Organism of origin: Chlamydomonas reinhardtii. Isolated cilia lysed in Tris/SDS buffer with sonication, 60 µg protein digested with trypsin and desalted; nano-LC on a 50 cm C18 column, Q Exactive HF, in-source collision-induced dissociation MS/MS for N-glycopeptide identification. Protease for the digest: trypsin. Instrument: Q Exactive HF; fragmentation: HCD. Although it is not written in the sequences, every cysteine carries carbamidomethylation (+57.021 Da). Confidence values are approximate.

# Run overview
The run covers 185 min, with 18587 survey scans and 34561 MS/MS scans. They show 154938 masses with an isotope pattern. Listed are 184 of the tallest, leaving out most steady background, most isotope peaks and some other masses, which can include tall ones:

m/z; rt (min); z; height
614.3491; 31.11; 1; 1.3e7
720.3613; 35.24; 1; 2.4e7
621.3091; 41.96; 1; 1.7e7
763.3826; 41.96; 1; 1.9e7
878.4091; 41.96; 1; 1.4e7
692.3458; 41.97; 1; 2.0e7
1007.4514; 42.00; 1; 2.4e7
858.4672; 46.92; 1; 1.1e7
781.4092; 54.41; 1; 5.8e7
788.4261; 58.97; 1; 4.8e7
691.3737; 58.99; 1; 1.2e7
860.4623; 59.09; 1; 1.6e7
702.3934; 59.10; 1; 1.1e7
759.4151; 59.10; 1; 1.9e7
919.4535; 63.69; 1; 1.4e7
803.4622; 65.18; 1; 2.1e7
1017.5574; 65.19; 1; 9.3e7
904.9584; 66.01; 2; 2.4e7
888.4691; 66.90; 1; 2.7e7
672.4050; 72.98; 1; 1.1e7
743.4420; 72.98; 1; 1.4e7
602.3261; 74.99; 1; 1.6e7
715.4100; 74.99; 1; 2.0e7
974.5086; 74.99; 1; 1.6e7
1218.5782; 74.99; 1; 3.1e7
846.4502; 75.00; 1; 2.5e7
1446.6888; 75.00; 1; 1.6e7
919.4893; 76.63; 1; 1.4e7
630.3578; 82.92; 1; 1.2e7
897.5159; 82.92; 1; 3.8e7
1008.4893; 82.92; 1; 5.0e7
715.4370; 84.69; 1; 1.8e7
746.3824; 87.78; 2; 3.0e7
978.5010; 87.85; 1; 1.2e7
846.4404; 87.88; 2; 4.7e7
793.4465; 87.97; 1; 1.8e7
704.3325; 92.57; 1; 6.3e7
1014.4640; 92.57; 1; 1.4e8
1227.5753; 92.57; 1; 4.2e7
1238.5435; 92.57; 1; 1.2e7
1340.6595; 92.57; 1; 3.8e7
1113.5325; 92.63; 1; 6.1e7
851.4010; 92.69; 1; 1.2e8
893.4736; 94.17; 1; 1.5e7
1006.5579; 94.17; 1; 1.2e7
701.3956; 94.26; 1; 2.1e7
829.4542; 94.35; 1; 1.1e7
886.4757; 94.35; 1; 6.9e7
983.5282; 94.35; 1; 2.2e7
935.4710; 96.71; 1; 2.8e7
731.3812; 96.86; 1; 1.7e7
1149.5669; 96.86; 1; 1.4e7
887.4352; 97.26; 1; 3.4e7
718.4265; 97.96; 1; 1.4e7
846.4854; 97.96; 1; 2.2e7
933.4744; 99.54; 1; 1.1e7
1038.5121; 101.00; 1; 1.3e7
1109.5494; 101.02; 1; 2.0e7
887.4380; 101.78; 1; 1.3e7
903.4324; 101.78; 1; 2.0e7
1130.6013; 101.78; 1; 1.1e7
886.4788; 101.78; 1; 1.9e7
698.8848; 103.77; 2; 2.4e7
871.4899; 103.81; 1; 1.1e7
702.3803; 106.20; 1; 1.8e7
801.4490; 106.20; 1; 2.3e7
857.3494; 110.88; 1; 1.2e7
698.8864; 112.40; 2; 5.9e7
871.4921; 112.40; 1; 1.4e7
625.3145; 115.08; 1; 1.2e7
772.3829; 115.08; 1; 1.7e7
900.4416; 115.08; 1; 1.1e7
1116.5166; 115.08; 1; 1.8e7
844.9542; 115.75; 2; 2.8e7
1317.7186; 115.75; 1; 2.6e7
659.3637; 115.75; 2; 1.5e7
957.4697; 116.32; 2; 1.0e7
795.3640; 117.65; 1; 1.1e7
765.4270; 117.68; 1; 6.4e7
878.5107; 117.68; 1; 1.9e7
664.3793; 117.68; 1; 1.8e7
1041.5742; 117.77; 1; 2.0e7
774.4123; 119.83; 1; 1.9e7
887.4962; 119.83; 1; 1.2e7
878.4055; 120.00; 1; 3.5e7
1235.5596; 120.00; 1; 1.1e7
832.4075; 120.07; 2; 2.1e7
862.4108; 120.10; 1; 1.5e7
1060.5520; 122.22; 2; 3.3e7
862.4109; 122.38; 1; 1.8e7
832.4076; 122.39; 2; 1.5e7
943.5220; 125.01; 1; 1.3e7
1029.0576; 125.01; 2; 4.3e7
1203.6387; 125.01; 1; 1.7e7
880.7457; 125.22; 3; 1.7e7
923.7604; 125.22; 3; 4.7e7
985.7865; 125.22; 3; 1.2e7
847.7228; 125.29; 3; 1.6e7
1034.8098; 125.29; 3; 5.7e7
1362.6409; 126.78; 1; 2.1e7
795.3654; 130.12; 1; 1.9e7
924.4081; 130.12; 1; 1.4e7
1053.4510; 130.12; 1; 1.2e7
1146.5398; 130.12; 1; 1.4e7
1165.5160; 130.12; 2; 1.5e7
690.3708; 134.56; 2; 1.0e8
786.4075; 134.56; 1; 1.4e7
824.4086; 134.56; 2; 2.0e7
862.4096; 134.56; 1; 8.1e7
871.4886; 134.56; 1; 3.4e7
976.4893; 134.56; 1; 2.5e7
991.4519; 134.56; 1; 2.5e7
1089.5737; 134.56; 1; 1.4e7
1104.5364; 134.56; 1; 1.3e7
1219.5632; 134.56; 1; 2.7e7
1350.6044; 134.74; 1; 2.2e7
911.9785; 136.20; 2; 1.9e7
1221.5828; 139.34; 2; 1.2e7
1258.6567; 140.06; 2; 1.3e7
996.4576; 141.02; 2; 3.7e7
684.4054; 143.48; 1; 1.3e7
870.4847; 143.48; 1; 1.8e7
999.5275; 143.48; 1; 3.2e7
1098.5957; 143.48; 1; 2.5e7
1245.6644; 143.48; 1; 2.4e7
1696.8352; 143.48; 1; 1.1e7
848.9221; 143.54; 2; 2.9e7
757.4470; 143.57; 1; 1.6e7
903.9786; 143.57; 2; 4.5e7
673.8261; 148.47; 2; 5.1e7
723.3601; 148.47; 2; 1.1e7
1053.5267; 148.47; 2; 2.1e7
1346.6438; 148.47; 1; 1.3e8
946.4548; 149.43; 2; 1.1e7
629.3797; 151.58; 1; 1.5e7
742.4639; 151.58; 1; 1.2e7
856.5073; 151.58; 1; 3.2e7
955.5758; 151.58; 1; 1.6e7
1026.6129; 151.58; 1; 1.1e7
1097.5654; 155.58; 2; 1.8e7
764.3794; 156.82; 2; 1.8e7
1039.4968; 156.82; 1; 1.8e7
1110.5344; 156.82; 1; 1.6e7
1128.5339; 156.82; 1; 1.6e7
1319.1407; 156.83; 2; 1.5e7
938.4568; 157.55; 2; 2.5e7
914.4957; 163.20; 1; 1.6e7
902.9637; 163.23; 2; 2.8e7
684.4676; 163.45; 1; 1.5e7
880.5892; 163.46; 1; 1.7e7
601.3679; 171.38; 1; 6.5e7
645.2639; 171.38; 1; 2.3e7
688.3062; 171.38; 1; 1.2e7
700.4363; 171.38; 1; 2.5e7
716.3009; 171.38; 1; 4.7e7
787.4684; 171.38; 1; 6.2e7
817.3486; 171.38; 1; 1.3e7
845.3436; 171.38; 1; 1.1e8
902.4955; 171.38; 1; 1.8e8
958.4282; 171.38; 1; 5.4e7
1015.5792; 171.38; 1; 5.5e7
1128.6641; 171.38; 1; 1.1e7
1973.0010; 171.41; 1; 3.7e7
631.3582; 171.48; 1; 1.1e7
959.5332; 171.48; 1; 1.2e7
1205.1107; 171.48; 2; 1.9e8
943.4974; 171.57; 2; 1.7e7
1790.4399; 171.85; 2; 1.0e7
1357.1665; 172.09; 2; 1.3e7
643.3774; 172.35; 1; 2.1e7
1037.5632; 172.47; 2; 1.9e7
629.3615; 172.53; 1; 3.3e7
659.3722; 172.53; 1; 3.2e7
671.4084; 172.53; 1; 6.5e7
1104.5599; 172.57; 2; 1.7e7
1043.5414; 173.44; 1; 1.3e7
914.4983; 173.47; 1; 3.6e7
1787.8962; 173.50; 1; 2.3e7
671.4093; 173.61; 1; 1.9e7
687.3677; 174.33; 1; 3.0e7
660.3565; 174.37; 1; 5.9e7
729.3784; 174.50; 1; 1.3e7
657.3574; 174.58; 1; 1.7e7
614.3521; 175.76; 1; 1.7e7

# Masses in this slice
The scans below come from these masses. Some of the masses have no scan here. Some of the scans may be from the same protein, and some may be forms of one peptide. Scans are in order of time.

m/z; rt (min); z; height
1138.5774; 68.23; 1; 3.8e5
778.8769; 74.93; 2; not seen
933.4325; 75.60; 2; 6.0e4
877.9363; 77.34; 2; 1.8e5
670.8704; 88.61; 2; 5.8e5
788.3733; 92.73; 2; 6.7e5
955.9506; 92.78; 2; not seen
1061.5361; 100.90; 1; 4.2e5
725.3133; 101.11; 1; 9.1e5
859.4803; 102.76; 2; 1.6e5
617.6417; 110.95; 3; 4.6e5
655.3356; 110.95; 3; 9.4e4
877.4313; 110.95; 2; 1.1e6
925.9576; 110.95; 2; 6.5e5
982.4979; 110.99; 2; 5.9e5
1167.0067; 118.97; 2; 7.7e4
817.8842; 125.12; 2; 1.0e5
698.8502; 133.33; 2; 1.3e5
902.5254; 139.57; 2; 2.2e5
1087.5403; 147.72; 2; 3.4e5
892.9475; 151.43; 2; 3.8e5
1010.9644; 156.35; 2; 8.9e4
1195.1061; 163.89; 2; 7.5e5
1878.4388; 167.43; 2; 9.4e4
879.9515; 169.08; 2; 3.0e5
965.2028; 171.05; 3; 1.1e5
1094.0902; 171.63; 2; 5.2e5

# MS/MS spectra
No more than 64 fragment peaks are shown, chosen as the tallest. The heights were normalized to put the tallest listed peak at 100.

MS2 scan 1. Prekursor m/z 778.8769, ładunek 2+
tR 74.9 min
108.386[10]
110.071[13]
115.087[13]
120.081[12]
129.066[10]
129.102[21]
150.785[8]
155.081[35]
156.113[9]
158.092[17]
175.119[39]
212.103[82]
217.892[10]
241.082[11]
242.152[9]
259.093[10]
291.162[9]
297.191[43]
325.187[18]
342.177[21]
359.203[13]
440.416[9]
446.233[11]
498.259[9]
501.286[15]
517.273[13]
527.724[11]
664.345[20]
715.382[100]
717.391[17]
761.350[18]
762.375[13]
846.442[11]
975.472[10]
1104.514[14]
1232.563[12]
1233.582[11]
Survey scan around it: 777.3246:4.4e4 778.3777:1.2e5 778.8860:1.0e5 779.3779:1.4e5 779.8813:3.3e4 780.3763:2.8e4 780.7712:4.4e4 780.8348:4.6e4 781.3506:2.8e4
Rank 1: PGGLQEEESLASPSR
Assignment confidence: 0.99
Matched peaks: 212.103: b3, 297.191: a4, 175.119: y1, 155.081: b2, 342.177: y3-NH3, 325.187: b4, 717.391: y7, 158.092: y1-NH3, 1104.514: y10, 359.203: y3, 517.273: y5, 1232.563: y11, 446.233: y4, 241.082: internal EE-H2O, 259.093: internal EE, 975.472: y9, 242.152: internal LQ

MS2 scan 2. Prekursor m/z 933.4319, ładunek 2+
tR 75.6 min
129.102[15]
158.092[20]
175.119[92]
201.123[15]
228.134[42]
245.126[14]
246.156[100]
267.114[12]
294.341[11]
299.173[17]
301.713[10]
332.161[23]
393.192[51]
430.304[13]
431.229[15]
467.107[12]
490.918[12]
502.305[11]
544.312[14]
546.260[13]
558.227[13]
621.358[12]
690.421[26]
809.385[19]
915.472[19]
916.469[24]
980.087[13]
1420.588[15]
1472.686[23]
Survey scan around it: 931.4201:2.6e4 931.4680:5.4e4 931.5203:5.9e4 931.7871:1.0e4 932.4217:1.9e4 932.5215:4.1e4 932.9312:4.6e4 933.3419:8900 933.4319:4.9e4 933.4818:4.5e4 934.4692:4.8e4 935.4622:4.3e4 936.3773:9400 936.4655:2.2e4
Rank 1: VQAEPMREDSITDMSR with an M+1 precursor
Assignment confidence: 0.85
Matched peaks: 175.119: y1, 393.192: y3, 228.134: b2, 1472.686: b13, 158.092: y1-NH3, 809.385: y7, 299.173: b3, 201.123: internal SI, 245.126: y2-NH3

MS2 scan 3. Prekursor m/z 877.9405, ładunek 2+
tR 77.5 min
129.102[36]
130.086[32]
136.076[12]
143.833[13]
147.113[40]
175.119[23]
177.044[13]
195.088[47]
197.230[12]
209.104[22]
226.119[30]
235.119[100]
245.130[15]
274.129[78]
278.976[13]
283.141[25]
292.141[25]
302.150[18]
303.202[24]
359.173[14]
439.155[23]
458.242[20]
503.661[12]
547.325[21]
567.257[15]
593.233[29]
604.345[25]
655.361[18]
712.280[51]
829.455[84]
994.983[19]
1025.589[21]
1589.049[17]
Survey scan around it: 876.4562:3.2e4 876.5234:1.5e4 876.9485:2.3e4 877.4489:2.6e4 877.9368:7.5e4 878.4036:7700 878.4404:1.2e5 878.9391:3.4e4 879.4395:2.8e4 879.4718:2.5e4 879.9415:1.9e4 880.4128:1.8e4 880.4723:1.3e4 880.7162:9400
Rank 1: HPGHADDPVPQGPFGVK
Assignment confidence: 0.99
Matched peaks: 235.119: b2, 829.455: y8, 274.129: b3-H2O, 712.280: b7-H2O, 195.088: internal GH, 147.113: y1, 129.102: y1-H2O, 130.086: y1-NH3, 226.119: internal PQ, 593.233: internal PGHADD, 283.141: internal PQG, 292.141: b3, 604.345: y6, 303.202: y3, 439.155: internal HADD, 209.104: internal HA, 547.325: y5, 302.150: internal GPF, 567.257: b11-H2O²⁺, 245.130: internal PF, 359.173: internal GPFG

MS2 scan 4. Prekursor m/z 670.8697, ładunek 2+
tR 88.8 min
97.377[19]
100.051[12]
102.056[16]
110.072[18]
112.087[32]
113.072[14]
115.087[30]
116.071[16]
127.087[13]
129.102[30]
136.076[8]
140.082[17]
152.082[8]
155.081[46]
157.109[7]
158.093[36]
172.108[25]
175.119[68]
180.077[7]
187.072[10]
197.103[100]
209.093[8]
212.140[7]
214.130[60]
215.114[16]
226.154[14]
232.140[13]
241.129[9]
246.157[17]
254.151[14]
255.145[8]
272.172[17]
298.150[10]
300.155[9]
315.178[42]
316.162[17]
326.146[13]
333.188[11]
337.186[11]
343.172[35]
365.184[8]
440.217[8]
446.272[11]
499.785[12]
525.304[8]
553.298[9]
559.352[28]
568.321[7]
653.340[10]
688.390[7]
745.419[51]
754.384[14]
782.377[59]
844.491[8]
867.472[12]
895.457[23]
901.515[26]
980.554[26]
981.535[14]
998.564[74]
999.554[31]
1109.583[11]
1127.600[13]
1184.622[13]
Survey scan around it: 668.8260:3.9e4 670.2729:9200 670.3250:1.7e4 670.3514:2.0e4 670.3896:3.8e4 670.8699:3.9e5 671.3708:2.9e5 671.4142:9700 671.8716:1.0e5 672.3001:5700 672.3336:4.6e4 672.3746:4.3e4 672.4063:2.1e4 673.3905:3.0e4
Rank 1: GREPGVGELLTGR
Assignment confidence: 0.99
Matched peaks: 197.103: b2-NH3, 998.564: y10, 175.119: y1, 214.130: b2, 782.377: b8, 745.419: y7, 155.081: internal PG, 315.178: a3, 158.093: y1-NH3, 343.172: b3, 112.087: immonium R-NH3, 559.352: y5, 980.554: y10-H2O, 901.515: y9, 895.457: b9, 316.162: y3-NH3, 102.056: immonium E, 215.114: y2-NH3, 754.384: a8, 981.535: y10-NH3, 254.151: internal PGV, 232.140: y2, 127.087: internal PG-CO, 1127.600: y11, 326.146: b3-NH3, 499.785: y10²⁺, 867.472: a9, 1109.583: b11, 446.272: y4, 333.188: y3, 653.340: b7, 187.072: internal GE, 553.298: internal PGVGEL, 300.155: internal GEL, 844.491: y8, 440.217: b4, 688.390: y6, 157.109: y1-H2O

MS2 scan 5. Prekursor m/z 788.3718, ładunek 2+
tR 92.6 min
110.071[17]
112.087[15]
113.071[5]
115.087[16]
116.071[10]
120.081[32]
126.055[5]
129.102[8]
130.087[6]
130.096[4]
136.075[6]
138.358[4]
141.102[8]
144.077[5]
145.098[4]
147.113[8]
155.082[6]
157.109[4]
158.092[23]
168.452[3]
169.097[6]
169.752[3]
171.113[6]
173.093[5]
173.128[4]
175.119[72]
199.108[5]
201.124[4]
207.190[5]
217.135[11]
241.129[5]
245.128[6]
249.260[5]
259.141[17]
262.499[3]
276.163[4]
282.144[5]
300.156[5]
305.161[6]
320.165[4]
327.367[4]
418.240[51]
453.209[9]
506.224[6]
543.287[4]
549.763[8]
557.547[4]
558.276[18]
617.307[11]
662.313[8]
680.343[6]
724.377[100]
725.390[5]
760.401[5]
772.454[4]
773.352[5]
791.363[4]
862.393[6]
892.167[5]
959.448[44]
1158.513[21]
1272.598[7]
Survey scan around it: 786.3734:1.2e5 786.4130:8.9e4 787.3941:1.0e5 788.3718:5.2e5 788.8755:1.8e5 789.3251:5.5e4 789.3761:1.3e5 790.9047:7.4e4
Rank 1: FPTDRPAEEDAATR
Assignment confidence: 0.99
Matched peaks: 175.119: y1, 418.240: y4, 959.448: y9, 120.081: immonium F, 158.092: y1-NH3, 1158.513: b10, 558.276: y10²⁺, 259.141: y2-NH3, 112.087: immonium R-NH3, 217.135: a2, 617.307: b5, 141.102: internal PA-CO, 549.763: y10-NH3²⁺, 662.313: y6, 169.097: internal PA, 155.082: internal AT-H2O, 245.128: b2, 171.113: internal PT-CO, 862.393: y8, 773.352: y7-H2O, 199.108: internal PT, 173.093: internal AT, 157.109: y1-H2O, 791.363: y7, 145.098: internal AT-CO, 276.163: y2

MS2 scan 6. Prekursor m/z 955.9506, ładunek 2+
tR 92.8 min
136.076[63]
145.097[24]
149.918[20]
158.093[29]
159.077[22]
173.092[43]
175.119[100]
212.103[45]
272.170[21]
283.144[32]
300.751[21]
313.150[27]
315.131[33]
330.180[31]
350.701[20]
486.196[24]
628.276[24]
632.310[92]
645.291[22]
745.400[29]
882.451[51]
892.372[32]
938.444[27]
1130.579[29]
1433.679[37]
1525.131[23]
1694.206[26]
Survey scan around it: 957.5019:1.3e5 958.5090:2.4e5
Rank 1: ATGTFSSETFHIGTAGGNR
Assignment confidence: 0.90
Matched peaks: 175.119: y1, 632.310: y7, 882.451: y9, 212.103: b3-H2O, 173.092: b2, 1433.679: y14, 1130.579: y11, 745.400: y8, 158.093: y1-NH3, 313.150: b4-H2O, 145.097: a2, 159.077: internal TG

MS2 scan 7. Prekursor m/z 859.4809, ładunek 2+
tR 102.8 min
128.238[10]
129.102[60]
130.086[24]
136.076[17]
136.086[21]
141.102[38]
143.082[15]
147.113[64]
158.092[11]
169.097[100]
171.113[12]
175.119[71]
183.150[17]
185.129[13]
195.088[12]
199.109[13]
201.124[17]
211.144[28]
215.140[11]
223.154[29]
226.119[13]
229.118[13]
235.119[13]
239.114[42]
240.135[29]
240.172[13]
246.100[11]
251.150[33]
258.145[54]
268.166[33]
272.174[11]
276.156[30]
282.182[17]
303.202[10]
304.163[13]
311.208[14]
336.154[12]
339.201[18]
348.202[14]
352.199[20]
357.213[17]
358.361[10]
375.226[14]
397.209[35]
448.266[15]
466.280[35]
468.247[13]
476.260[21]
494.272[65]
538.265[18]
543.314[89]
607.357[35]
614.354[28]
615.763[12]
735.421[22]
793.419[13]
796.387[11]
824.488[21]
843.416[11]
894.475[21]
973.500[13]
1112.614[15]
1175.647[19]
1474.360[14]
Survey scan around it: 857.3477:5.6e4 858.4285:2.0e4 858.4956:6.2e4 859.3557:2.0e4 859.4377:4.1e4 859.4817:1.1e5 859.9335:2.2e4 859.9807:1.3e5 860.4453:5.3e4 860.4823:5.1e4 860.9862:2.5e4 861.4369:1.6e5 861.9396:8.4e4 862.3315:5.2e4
Rank 1: AALTHIADTPLAPAVEK
Assignment confidence: 0.99
Matched peaks: 543.314: y5, 494.272: b5, 147.113: y1, 129.102: y1-H2O, 258.145: y2-H2O, 466.280: a5, 397.209: b8²⁺, 607.357: b6, 268.166: internal PAV, 276.156: y2, 240.135: internal APA, 614.354: y6, 130.086: y1-NH3, 476.260: b5-H2O, 824.488: y8, 894.475: b9, 352.199: internal LTH, 1175.647: b12, 339.201: b4-H2O, 282.182: internal PLA, 357.213: b4, 143.082: b2, 375.226: y3, 973.500: b10-H2O, 793.419: b8

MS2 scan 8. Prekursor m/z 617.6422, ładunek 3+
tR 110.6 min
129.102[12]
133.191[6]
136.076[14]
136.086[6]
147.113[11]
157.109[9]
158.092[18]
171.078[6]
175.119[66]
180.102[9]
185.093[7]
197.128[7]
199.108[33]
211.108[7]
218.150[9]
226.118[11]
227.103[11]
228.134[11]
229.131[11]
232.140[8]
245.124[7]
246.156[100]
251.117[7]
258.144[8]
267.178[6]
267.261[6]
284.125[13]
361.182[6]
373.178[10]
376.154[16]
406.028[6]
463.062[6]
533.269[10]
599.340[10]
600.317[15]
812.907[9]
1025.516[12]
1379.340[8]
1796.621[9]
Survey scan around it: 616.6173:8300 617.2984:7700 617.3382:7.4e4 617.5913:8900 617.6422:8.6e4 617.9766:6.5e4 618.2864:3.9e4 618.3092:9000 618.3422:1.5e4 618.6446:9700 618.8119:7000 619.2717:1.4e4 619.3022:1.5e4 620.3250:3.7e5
Rank 1: PEGLGSERPFGVTYDAR
Assignment confidence: 0.90
Matched peaks: 246.156: y2, 175.119: y1, 199.108: a2, 158.092: y1-NH3, 136.076: immonium Y, 284.125: b3, 1025.516: y9, 227.103: b2, 228.134: internal GLG, 229.131: y2-NH3, 157.109: y1-H2O, 812.907: y15²⁺, 258.144: internal LGS, 361.182: y3

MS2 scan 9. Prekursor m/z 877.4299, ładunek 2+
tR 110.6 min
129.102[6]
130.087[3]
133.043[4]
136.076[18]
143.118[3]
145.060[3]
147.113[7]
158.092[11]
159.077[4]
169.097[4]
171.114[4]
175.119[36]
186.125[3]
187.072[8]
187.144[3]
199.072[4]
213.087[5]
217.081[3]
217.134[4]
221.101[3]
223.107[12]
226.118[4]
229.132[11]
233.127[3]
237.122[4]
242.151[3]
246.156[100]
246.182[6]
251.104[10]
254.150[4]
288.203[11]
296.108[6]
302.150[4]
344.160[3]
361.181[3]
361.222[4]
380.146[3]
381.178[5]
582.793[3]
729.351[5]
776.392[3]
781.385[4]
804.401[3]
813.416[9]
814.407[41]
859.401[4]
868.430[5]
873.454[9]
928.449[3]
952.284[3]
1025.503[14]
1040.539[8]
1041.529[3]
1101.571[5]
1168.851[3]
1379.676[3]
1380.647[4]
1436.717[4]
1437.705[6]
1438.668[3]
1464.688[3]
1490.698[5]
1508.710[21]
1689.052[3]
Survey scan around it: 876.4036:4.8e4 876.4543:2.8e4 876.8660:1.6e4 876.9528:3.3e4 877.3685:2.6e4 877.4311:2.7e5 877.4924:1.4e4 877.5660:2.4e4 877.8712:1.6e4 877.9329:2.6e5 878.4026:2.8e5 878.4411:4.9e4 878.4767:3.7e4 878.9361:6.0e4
Against scan 8, this peptide measures about 97.06 Da lighter. The two peak together, so the shorter may have broken off the longer in the ion source. Shared peaks include that scan's y1, y2, y3 and y9. Shifted by that mass: scan 8's b3 to 187.072 (b2 here).
Rank 1: EGLGSERPFGVTYDAR
Assignment confidence: 0.90
Matched peaks: 246.156: y2, 175.119: y1, 1508.710: b14, 136.076: immonium Y, 1025.503: y9, 229.132: y2-NH3, 158.092: y1-NH3, 187.072: b2, 868.430: precursor-H2O²⁺, 1490.698: b14-H2O, 729.351: b7, 781.385: y7, 171.114: internal GL, 159.077: a2, 199.072: internal SE-H2O, 302.150: internal PFG, 1380.647: y12-NH3, 380.146: internal TYD, 928.449: y8, 143.118: internal GL-CO, 1379.676: y12-H2O, 145.060: internal GS, 217.081: internal SE, 582.793: y10-NH3²⁺, 344.160: y3-NH3, 804.401: y15-NH3²⁺, 361.181: y3

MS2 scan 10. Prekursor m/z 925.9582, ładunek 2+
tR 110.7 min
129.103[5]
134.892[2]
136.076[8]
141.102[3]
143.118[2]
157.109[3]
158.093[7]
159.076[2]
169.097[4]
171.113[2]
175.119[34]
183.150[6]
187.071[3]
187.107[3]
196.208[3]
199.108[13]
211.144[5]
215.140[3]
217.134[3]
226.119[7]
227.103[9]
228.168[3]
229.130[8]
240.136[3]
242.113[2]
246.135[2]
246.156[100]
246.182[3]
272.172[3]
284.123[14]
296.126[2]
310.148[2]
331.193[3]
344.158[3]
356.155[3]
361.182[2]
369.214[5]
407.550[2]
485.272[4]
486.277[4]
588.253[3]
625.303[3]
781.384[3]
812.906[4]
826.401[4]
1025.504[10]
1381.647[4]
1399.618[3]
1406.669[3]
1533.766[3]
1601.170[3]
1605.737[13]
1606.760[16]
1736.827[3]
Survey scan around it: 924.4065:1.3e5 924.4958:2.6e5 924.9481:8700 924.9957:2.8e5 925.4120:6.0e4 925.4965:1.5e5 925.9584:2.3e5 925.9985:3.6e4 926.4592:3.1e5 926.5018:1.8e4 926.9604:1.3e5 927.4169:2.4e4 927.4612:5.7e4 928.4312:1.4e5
The same neutral mass as scan 8, in a different charge state and at about the same time. Recurring here: that scan's b2, b3, y1, y2, y3, y9 and y15²⁺.
Rank 1: PEGLGSERPFGVTYDAR
Assignment confidence: 0.99
Matched peaks: 246.156: y2, 175.119: y1, 284.123: b3, 199.108: a2, 1025.504: y9, 227.103: b2, 136.076: immonium Y, 229.130: y2-NH3, 158.093: y1-NH3, 826.401: b8, 812.906: y15²⁺, 344.158: y3-NH3, 781.384: y7, 1736.827: y16-NH3, 157.109: y1-H2O, 187.071: internal EG, 143.118: internal GL-CO, 361.182: y3, 171.113: internal GL, 159.076: internal EG-CO

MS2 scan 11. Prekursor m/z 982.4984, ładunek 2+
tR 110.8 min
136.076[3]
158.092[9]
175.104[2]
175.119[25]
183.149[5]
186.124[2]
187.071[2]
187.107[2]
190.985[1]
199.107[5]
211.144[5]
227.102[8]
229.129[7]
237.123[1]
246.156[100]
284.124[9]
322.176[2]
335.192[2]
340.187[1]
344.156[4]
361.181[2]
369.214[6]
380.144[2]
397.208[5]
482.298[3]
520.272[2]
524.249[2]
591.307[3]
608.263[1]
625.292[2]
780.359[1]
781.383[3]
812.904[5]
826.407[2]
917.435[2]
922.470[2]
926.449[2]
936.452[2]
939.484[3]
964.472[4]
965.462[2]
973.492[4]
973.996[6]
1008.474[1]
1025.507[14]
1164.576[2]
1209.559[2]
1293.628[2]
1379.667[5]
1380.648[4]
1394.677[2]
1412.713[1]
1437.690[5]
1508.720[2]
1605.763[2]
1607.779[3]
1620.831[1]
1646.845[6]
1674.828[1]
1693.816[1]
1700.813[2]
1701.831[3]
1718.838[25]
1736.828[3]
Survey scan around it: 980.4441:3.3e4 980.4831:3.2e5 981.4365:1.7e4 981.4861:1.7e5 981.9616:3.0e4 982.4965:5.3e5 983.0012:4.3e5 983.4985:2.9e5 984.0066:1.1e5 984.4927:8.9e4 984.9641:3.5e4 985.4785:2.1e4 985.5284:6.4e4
Against scan 8, this peptide measures about 113.08 Da heavier. The peaks in common include that scan's y1, y2, y3, y9 and y15²⁺. Shifted by that mass: scan 8's b2 to 340.187 (b3 here), b3 to 397.208 (b4 here).
Rank 1: LPEGLGSERPFGVTYDAR
Assignment confidence: 0.99
Matched peaks: 246.156: y2, 1718.838: b16, 175.119: y1, 1025.507: y9, 284.124: internal PEG, 158.092: y1-NH3, 227.102: internal PE, 229.129: y2-NH3, 369.214: a4, 973.996: precursor-H2O²⁺+i, 183.149: a2, 1379.667: y12-H2O, 1437.690: y13-NH3, 211.144: b2, 397.208: b4, 199.107: internal PE-CO, 812.904: y15²⁺, 1380.648: y12-NH3, 973.492: precursor-H2O²⁺, 344.156: y3-NH3, 1607.779: y15-NH3, 939.484: b9, 781.383: y7, 591.307: y10²⁺, 1701.831: b16-H2O+i, 136.076: immonium Y, 1736.828: y16-NH3, 380.144: internal TYD, 917.435: y17-NH3²⁺, 1700.813: b16-H2O, 361.181: y3, 625.292: y5, 187.071: internal EG, 322.176: b3-H2O, 524.249: y4, 922.470: b9-NH3, 1293.628: y11-NH3, 1164.576: y10-NH3, 340.187: b3, 608.263: y5-NH3, 1008.474: y9-NH3

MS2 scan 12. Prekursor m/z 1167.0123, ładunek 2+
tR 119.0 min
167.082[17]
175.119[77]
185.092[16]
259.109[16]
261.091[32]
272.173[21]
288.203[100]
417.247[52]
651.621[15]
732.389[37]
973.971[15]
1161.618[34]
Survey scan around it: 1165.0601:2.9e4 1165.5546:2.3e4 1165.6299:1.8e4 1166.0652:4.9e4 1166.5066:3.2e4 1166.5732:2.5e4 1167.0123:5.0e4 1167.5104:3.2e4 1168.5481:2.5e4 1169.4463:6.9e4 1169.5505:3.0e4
Rank 1: EMFQEM(ox)DEDGSATITVDELR with an M+1 precursor
Assignment confidence: 0.85
Not ruled out: EM(ox)FQEMDEDGSATITVDELR with an M+1 precursor (0.05)
Matched peaks for the leading candidate: 288.203: y2, 175.119: y1, 417.247: y3, 732.389: y6, 1161.618: y11, 261.091: b2

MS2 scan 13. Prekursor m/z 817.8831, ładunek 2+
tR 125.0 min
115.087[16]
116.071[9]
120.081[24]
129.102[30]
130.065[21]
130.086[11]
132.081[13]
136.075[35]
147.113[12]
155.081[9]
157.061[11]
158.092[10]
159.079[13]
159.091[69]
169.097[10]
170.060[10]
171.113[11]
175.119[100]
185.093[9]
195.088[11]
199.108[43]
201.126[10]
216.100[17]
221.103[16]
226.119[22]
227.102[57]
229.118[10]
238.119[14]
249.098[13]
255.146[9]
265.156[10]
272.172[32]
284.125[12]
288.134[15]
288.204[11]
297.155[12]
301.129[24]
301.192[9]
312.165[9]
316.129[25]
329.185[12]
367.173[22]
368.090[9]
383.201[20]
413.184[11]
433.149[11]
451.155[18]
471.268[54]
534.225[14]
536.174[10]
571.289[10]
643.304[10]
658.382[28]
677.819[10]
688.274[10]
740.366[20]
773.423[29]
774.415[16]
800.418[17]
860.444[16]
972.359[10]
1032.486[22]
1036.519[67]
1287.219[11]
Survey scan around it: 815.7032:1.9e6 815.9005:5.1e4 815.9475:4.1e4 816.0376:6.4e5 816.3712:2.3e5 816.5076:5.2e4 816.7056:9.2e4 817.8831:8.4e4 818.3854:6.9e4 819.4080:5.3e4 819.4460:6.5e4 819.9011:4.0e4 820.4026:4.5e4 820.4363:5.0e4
Rank 1: PEWADPGAAPGDAPQR
Assignment confidence: 0.75
Matched peaks: 175.119: y1, 159.091: immonium W, 1036.519: y11, 227.102: b2, 471.268: y4, 199.108: a2, 226.119: internal PGA, 740.366: y7, 383.201: y3-NH3, 284.125: internal ADP, 297.155: internal APQ, 413.184: b3, 158.092: y1-NH3

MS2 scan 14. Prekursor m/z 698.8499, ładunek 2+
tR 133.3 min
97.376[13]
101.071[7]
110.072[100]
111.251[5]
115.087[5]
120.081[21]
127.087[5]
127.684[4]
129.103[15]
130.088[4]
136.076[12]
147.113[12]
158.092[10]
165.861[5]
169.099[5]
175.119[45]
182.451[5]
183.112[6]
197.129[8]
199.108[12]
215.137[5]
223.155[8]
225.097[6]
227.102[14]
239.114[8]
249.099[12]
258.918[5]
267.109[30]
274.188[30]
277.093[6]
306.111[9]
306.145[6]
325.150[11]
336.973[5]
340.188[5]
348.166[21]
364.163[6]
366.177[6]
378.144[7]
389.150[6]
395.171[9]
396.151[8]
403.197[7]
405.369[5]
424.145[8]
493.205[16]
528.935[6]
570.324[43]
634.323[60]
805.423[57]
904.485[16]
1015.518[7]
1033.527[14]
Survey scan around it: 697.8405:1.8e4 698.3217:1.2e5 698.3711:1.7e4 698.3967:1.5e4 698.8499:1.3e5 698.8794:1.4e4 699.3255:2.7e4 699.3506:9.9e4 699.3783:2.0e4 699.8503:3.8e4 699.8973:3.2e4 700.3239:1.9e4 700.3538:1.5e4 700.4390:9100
Rank 1: PEHEVPSFAEVR
Assignment confidence: 0.99
Matched peaks: 110.072: immonium H, 805.423: y7, 175.119: y1, 267.109: internal EH, 274.188: y2, 348.166: internal HEV-H2O, 120.081: immonium F, 904.485: y8, 493.205: b4, 1033.527: y9, 227.102: b2, 199.108: a2, 249.099: internal EH-H2O, 158.092: y1-NH3, 197.129: internal VP, 396.151: internal EHE, 239.114: internal EH-CO, 1015.518: y9-H2O, 378.144: internal EHE-H2O, 403.197: internal PSFA, 366.177: internal HEV, 364.163: b3, 306.145: internal SFA

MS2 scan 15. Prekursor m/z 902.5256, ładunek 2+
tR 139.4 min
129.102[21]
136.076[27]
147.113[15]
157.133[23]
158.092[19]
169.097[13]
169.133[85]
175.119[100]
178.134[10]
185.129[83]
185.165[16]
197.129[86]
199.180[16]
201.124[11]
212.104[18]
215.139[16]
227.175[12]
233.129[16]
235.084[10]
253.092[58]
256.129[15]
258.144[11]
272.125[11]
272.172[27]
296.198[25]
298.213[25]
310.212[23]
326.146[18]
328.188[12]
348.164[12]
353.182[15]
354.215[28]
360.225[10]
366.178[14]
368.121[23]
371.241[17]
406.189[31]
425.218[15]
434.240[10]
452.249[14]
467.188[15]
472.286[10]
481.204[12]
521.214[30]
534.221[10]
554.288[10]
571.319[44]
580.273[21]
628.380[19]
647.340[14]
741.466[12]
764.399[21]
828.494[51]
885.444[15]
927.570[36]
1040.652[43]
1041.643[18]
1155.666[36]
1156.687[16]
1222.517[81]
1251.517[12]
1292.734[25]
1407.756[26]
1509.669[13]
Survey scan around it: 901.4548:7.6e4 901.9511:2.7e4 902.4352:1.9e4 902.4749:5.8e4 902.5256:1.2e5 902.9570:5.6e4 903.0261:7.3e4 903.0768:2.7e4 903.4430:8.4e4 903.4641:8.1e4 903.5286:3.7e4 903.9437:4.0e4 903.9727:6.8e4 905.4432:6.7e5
Rank 1: LALVDHDLVSLGVTPVR
Assignment confidence: 0.99
Matched peaks: 175.119: y1, 185.129: b2, 828.494: y8, 1040.652: y10, 927.570: y9, 1155.666: y11, 354.215: y3-NH3, 1407.756: y13, 1292.734: y12, 298.213: b3, 157.133: a2, 368.121: internal DHD, 764.399: b7, 158.092: y1-NH3, 628.380: y6, 371.241: y3, 467.188: internal VDHD, 366.178: internal HDL, 741.466: y7, 328.188: internal LVD, 481.204: internal DHDL, 258.144: internal SLG, 472.286: y4

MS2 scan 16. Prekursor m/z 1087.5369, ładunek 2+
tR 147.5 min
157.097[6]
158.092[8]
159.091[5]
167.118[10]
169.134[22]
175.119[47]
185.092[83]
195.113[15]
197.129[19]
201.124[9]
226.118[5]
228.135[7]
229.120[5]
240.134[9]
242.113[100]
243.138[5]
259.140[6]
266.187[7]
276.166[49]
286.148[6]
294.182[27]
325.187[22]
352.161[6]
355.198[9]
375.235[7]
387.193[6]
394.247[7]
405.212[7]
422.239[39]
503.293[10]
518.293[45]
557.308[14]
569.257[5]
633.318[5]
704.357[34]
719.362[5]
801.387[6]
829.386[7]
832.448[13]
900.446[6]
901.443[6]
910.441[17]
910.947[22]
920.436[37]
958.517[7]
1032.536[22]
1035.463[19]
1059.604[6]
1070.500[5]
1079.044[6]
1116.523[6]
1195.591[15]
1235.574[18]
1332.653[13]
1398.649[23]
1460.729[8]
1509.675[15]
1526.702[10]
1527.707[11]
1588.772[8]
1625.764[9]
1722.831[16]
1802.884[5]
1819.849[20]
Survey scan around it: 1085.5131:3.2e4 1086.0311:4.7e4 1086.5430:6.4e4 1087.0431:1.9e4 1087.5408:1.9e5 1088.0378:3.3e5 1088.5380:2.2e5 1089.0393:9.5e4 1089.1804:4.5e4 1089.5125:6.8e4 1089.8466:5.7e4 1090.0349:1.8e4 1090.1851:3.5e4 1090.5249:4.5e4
Rank 1: (ac)-AAGLPPVQYSIDTDADLETR
Assignment confidence: 0.99
Matched peaks: 242.113: b3, 185.092: b2, 276.166: y2, 175.119: y1, 518.293: y4, 422.239: internal PPVQ, 920.436: y8, 704.357: y6, 294.182: internal PPV, 1398.649: y12, 910.947: y16²⁺+i, 169.134: internal PV-CO, 325.187: internal PVQ, 1035.463: y9, 197.129: internal PV, 1235.574: y11, 910.441: y16²⁺, 1722.831: y15, 195.113: internal PP, 1509.675: y13-NH3, 1527.707: y13+i, 1526.702: y13, 167.118: internal PP-CO, 201.124: internal SI, 1625.764: y14, 355.198: b4, 158.092: y1-NH3, 405.212: y3, 228.135: internal VQ, 901.443: y16-H2O²⁺, 259.140: y2-NH3, 157.097: a2, 229.120: internal ID, 633.318: y5

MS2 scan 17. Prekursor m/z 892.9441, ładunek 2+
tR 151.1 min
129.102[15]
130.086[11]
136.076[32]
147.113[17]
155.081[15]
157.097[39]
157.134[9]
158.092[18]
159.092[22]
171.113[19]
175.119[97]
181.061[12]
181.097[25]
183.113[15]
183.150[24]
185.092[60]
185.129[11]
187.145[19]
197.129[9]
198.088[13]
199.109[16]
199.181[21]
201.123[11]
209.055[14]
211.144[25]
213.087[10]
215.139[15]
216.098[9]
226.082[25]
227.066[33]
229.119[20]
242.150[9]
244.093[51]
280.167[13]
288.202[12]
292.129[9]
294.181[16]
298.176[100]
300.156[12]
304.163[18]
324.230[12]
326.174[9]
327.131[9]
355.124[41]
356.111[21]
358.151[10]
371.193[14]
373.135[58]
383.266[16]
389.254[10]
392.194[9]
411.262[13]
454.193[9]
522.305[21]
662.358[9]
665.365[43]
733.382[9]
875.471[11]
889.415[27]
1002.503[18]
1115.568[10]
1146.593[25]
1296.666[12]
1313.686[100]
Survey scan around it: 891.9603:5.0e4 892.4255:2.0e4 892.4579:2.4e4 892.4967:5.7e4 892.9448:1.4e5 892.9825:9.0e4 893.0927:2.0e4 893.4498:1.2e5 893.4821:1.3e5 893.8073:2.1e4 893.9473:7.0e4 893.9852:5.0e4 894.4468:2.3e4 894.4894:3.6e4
Rank 1: QDEVPTLIGNWVEER
Assignment confidence: 0.99
Matched peaks: 1313.686: y11, 298.176: internal VPT, 175.119: y1, 373.135: b3, 244.093: b2, 355.124: b3-H2O, 227.066: b2-NH3, 889.415: y7, 226.082: b2-H2O, 159.092: immonium W, 356.111: b3-NH3, 304.163: y2, 1002.503: y8, 158.092: y1-NH3, 411.262: internal VPTL, 280.167: internal VPT-H2O, 1296.666: y11-NH3, 358.151: internal GNW, 454.193: b4-H2O, 326.174: internal EVP, 216.098: a2

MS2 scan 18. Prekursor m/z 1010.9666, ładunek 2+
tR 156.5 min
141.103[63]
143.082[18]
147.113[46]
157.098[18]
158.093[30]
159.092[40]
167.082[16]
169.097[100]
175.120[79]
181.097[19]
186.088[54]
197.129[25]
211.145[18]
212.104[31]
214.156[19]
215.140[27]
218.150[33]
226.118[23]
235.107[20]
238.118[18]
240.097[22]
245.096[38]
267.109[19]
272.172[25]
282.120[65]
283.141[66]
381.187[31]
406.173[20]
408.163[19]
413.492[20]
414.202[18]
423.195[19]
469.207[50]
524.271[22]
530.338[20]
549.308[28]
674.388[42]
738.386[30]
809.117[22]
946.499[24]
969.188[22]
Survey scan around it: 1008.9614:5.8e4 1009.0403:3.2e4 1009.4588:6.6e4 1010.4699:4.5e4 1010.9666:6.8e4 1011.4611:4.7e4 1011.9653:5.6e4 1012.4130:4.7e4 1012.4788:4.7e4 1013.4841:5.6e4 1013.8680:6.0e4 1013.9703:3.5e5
Rank 1: PANADVDDLEENPM(ox)YLAK
Assignment confidence: 0.75
Matched peaks: 169.097: b2, 283.141: b3, 141.103: a2, 469.207: b5, 147.113: y1, 674.388: y6-CH4SO, 218.150: y2, 738.386: y6

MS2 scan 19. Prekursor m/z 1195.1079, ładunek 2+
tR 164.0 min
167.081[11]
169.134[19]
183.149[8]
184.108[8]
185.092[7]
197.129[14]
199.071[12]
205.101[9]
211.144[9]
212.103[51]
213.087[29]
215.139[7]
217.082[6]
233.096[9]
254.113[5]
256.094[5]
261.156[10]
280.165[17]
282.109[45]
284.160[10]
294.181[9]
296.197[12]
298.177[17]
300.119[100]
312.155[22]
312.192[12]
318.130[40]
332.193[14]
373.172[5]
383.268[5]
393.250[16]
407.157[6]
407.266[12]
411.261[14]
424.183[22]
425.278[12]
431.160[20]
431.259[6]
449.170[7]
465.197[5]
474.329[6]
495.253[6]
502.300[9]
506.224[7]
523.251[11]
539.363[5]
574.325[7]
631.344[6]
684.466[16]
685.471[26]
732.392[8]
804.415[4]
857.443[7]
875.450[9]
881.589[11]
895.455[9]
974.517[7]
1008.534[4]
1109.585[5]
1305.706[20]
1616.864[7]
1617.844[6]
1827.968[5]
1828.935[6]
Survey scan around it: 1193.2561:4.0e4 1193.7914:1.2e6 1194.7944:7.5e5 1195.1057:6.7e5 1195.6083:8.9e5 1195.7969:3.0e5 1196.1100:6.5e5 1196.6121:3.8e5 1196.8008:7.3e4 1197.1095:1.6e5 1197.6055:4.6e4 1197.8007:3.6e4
Rank 1: DTTMLPNPDVPVTIYTEAVANK
Assignment confidence: 0.99
Matched peaks: 300.119: b3-H2O, 318.130: b3, 312.155: internal PDV, 424.183: internal PNPD, 1305.706: y12, 431.160: b4-H2O, 280.165: internal PVT-H2O, 298.177: internal PVT, 411.261: internal PVTI, 332.193: y3, 296.197: internal VPV, 199.071: b2-H2O, 523.251: internal PNPDV, 261.156: y2, 895.455: y8, 502.300: y5, 732.392: y7, 1616.864: y15, 574.325: internal PVTIY, 857.443: y16-NH3²⁺, 449.170: b4, 431.259: y4, 631.344: y6, 217.082: b2, 1109.585: y10, 1827.968: y17, 465.197: internal YTEA, 1008.534: y9

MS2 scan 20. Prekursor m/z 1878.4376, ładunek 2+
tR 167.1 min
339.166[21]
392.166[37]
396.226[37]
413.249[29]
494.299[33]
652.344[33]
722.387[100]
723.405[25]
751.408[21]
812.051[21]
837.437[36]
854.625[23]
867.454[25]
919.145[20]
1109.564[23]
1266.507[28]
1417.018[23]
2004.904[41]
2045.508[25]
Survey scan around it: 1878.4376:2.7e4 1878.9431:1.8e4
Rank 1: IEGANTPALNQQVLSLTPANADVDDLEENPMYLAK with an M+1 precursor
Assignment confidence: 0.55
Matched peaks: 722.387: y6, 2004.904: y18, 652.344: internal PALNQQ, 494.299: y4, 867.454: b9, 1109.564: b11

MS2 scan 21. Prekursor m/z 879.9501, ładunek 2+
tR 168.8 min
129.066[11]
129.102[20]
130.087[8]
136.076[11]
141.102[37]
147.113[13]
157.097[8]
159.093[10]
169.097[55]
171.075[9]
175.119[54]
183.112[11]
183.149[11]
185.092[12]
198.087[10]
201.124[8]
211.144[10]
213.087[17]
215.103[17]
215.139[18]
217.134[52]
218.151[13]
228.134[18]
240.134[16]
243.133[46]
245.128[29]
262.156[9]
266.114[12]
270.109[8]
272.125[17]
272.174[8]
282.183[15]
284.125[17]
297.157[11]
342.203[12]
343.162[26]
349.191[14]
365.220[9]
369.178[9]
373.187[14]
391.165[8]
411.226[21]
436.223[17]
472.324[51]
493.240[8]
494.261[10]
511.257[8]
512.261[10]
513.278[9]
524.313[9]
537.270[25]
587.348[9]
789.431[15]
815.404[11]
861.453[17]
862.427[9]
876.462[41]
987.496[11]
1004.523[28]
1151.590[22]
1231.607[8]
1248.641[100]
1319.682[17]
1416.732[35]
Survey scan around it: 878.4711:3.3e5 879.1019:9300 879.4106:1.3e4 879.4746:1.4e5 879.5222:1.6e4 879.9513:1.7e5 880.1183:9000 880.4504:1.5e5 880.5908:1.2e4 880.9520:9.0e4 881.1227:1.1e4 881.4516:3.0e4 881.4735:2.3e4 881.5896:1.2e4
Rank 1: AGVDPAPFQSAMDALIR
Assignment confidence: 0.99
Matched peaks: 1248.641: y11, 175.119: y1, 472.324: y4, 876.462: y8, 1416.732: y13, 1004.523: y9, 343.162: b4, 1151.590: y10, 228.134: b3, 1319.682: y12, 284.125: internal DPA, 272.125: internal GVD, 789.431: y7, 373.187: internal PFQ, 129.066: b2, 987.496: y9-NH3, 369.178: internal GVDP, 587.348: y5, 1231.607: y11-NH3, 511.257: b6, 493.240: b6-H2O

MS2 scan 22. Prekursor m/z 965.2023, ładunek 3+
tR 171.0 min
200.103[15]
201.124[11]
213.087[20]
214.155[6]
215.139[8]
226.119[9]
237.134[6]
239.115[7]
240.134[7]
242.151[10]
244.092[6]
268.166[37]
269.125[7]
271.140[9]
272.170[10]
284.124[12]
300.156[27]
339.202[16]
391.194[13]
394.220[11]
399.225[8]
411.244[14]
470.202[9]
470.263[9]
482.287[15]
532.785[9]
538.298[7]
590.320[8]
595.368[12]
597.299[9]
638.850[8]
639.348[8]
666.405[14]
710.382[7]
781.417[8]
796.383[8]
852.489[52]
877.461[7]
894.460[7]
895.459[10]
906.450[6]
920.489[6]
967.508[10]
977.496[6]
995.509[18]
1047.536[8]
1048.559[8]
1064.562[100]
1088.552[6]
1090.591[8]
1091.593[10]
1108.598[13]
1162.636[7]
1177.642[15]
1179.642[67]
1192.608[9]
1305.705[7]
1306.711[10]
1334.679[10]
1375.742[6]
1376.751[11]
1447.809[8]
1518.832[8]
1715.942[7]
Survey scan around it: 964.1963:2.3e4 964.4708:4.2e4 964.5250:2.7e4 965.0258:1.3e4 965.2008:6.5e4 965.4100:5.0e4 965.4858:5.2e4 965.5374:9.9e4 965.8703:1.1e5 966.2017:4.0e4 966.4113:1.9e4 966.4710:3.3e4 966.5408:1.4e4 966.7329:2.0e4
Rank 1: ADLVALSSHTLAPVAAAQLPDWALAHVR
Assignment confidence: 0.99
Matched peaks: 1064.562: y9, 1179.642: b12, 852.489: y7, 268.166: internal APV, 300.156: b3, 213.087: internal PD, 995.509: b10, 339.202: internal QLP, 482.287: y4, 200.103: internal AQ, 1177.642: y10, 666.405: y6, 411.244: y3, 1108.598: b11, 595.368: y5, 201.124: internal LS, 1376.751: y12, 394.220: y3-NH3, 1306.711: y11+i, 967.508: y8, 242.151: internal QL, 1091.593: b11-H2O+i, 271.140: internal AAQ, 470.263: b5, 470.202: internal PDWA, 532.785: y9²⁺, 399.225: b4, 215.139: internal TL, 639.348: b13²⁺+i, 1518.832: y14, 1090.591: b11-H2O, 1047.536: y9-NH3, 1447.809: y13, 638.850: b13²⁺, 590.320: b12²⁺, 239.115: internal HT, 1305.705: y11, 894.460: b9, 538.298: internal PVAAAQ, 977.496: b10-H2O, 237.134: internal HV, 1375.742: b14, 214.155: internal QL-CO

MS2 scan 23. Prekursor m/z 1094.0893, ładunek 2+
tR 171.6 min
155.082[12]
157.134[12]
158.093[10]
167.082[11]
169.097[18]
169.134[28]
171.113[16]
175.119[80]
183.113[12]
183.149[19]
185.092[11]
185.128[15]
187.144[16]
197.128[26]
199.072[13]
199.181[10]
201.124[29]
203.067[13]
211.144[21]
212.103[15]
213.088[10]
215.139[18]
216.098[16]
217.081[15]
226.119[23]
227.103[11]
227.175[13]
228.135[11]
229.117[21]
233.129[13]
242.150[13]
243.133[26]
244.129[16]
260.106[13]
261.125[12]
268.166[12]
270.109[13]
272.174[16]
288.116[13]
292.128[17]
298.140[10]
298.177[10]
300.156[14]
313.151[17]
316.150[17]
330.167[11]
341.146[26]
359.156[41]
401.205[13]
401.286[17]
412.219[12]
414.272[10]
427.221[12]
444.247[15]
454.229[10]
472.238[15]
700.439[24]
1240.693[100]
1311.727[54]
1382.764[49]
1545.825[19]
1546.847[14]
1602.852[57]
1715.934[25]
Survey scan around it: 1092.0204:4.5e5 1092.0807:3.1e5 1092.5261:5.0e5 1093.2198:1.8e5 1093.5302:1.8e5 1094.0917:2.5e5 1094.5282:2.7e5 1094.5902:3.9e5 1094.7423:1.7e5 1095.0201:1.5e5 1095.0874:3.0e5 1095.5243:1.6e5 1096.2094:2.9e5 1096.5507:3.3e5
Rank 1: AATDILGYAAPSQVELGELLR
Assignment confidence: 0.99
Matched peaks: 1240.693: y11, 175.119: y1, 1602.852: y15, 1311.727: y12, 1382.764: y13, 359.156: b4, 201.124: internal DI-CO, 243.133: internal EL, 341.146: b4-H2O, 1715.934: y16, 700.439: y6, 226.119: b3-H2O, 229.117: internal DI, 1545.825: y14, 215.139: internal EL-CO, 169.097: internal AP, 292.128: internal GYA, 313.151: internal PSQ, 401.286: y3, 171.113: internal LG, 244.129: b3, 216.098: internal SQ, 444.247: a5, 217.081: internal TD, 472.238: b5, 300.156: internal ELG, 401.205: internal ATDI, 199.072: internal TD-H2O, 227.175: internal IL, 412.219: internal PSQV, 185.092: internal PS, 167.082: internal PS-H2O, 228.135: internal QV, 330.167: internal TDI, 199.181: internal IL-CO, 454.229: b5-H2O, 158.093: y1-NH3

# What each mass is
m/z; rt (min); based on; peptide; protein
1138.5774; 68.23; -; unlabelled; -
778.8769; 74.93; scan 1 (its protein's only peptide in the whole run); PGGLQEEESLASPSR; Cyclic nucleotide-binding domain-containing protein (A0A2K3CVH6) (rests on one peptide)
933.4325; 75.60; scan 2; VQAEPMREDSITDMSR with an M+1 precursor; Calcium-dependent protein kinase (A0A2K3CND8)
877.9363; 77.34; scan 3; HPGHADDPVPQGPFGVK; EFHB C-terminal EF-hand domain-containing protein (A0A2K3CNK8)
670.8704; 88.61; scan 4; GREPGVGELLTGR; EFHB C-terminal EF-hand domain-containing protein (A0A2K3CNK8)
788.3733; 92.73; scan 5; FPTDRPAEEDAATR; EFHB C-terminal EF-hand domain-containing protein (A0A2K3CNK8)
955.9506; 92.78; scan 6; ATGTFSSETFHIGTAGGNR; CFAP65
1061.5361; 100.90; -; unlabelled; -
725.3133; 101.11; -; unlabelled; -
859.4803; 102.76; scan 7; AALTHIADTPLAPAVEK; CFAP54
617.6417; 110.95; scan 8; PEGLGSERPFGVTYDAR; EFHB C-terminal EF-hand domain-containing protein (A0A2K3CNK8)
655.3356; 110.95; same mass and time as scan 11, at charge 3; LPEGLGSERPFGVTYDAR; EFHB C-terminal EF-hand domain-containing protein (A0A2K3CNK8)
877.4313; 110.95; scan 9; EGLGSERPFGVTYDAR; EFHB C-terminal EF-hand domain-containing protein (A0A2K3CNK8)
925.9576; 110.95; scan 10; PEGLGSERPFGVTYDAR; EFHB C-terminal EF-hand domain-containing protein (A0A2K3CNK8)
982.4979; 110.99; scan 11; LPEGLGSERPFGVTYDAR; EFHB C-terminal EF-hand domain-containing protein (A0A2K3CNK8)
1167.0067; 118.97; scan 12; EMFQEM(ox)DEDGSATITVDELR with an M+1 precursor (site uncertain); Calcium-dependent protein kinase (A0A2K3CND8)
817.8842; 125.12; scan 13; PEWADPGAAPGDAPQR (uncertain); CFAP65, if the peptide is right
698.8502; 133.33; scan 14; PEHEVPSFAEVR; CFAP65
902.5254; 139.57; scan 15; LALVDHDLVSLGVTPVR; CFAP65
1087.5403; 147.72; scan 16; (ac)-AAGLPPVQYSIDTDADLETR; Dynein 16 kDa light chain, flagellar outer arm (Q39592)
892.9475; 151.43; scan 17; QDEVPTLIGNWVEER; Uncharacterized protein (A0A2K3E1X6)
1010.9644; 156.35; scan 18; PANADVDDLEENPM(ox)YLAK (uncertain); Dynein 16 kDa light chain, flagellar outer arm (Q39592), if the peptide is right
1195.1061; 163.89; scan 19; DTTMLPNPDVPVTIYTEAVANK; Uncharacterized protein (A0A2K3E1X6)
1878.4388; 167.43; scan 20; IEGANTPALNQQVLSLTPANADVDDLEENPMYLAK with an M+1 precursor (uncertain); Dynein 16 kDa light chain, flagellar outer arm (Q39592), if the peptide is right
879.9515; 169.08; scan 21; AGVDPAPFQSAMDALIR; CFAP54
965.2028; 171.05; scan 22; ADLVALSSHTLAPVAAAQLPDWALAHVR; CFAP54
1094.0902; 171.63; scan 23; AATDILGYAAPSQVELGELLR; CFAP54

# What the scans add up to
- Scans 2 and 12: 2 peptides of Calcium-dependent protein kinase (CHLRE_19g750597v5, A0A2K3CND8). These scans cover residues 342-361 and 497-512 of its 541 residues.
- Scans 3, 4, 5, 8, 9, 10 and 11: 6 peptides of EFHB C-terminal EF-hand domain-containing protein (CHLRE_18g749947v5, A0A2K3CNK8). These scans cover residues 53-69, 120-137, 150-163 and 270-282 of its 442 residues.
- Scans 6, 14 and 15: 3 peptides of Cilia- and flagella-associated protein 65 (CFAP65, A8JFU2). These scans cover residues 310-328, 1444-1460 and 1995-2006 of its 2118 residues. Scan 13 may belong here too.
- Scans 7, 21, 22 and 23: 4 peptides of Cilia- and flagella-associated protein 54 (CFAP54, A8J666). These scans cover residues 1739-1755, 2124-2140, 2724-2751 and 2978-2998 of its 3081 residues.
- Scans 17 and 19: 2 peptides of Uncharacterized protein (CHLRE_02g095149v5, A0A2K3E1X6). These scans cover residues 14-28 and 209-230 of its 268 residues.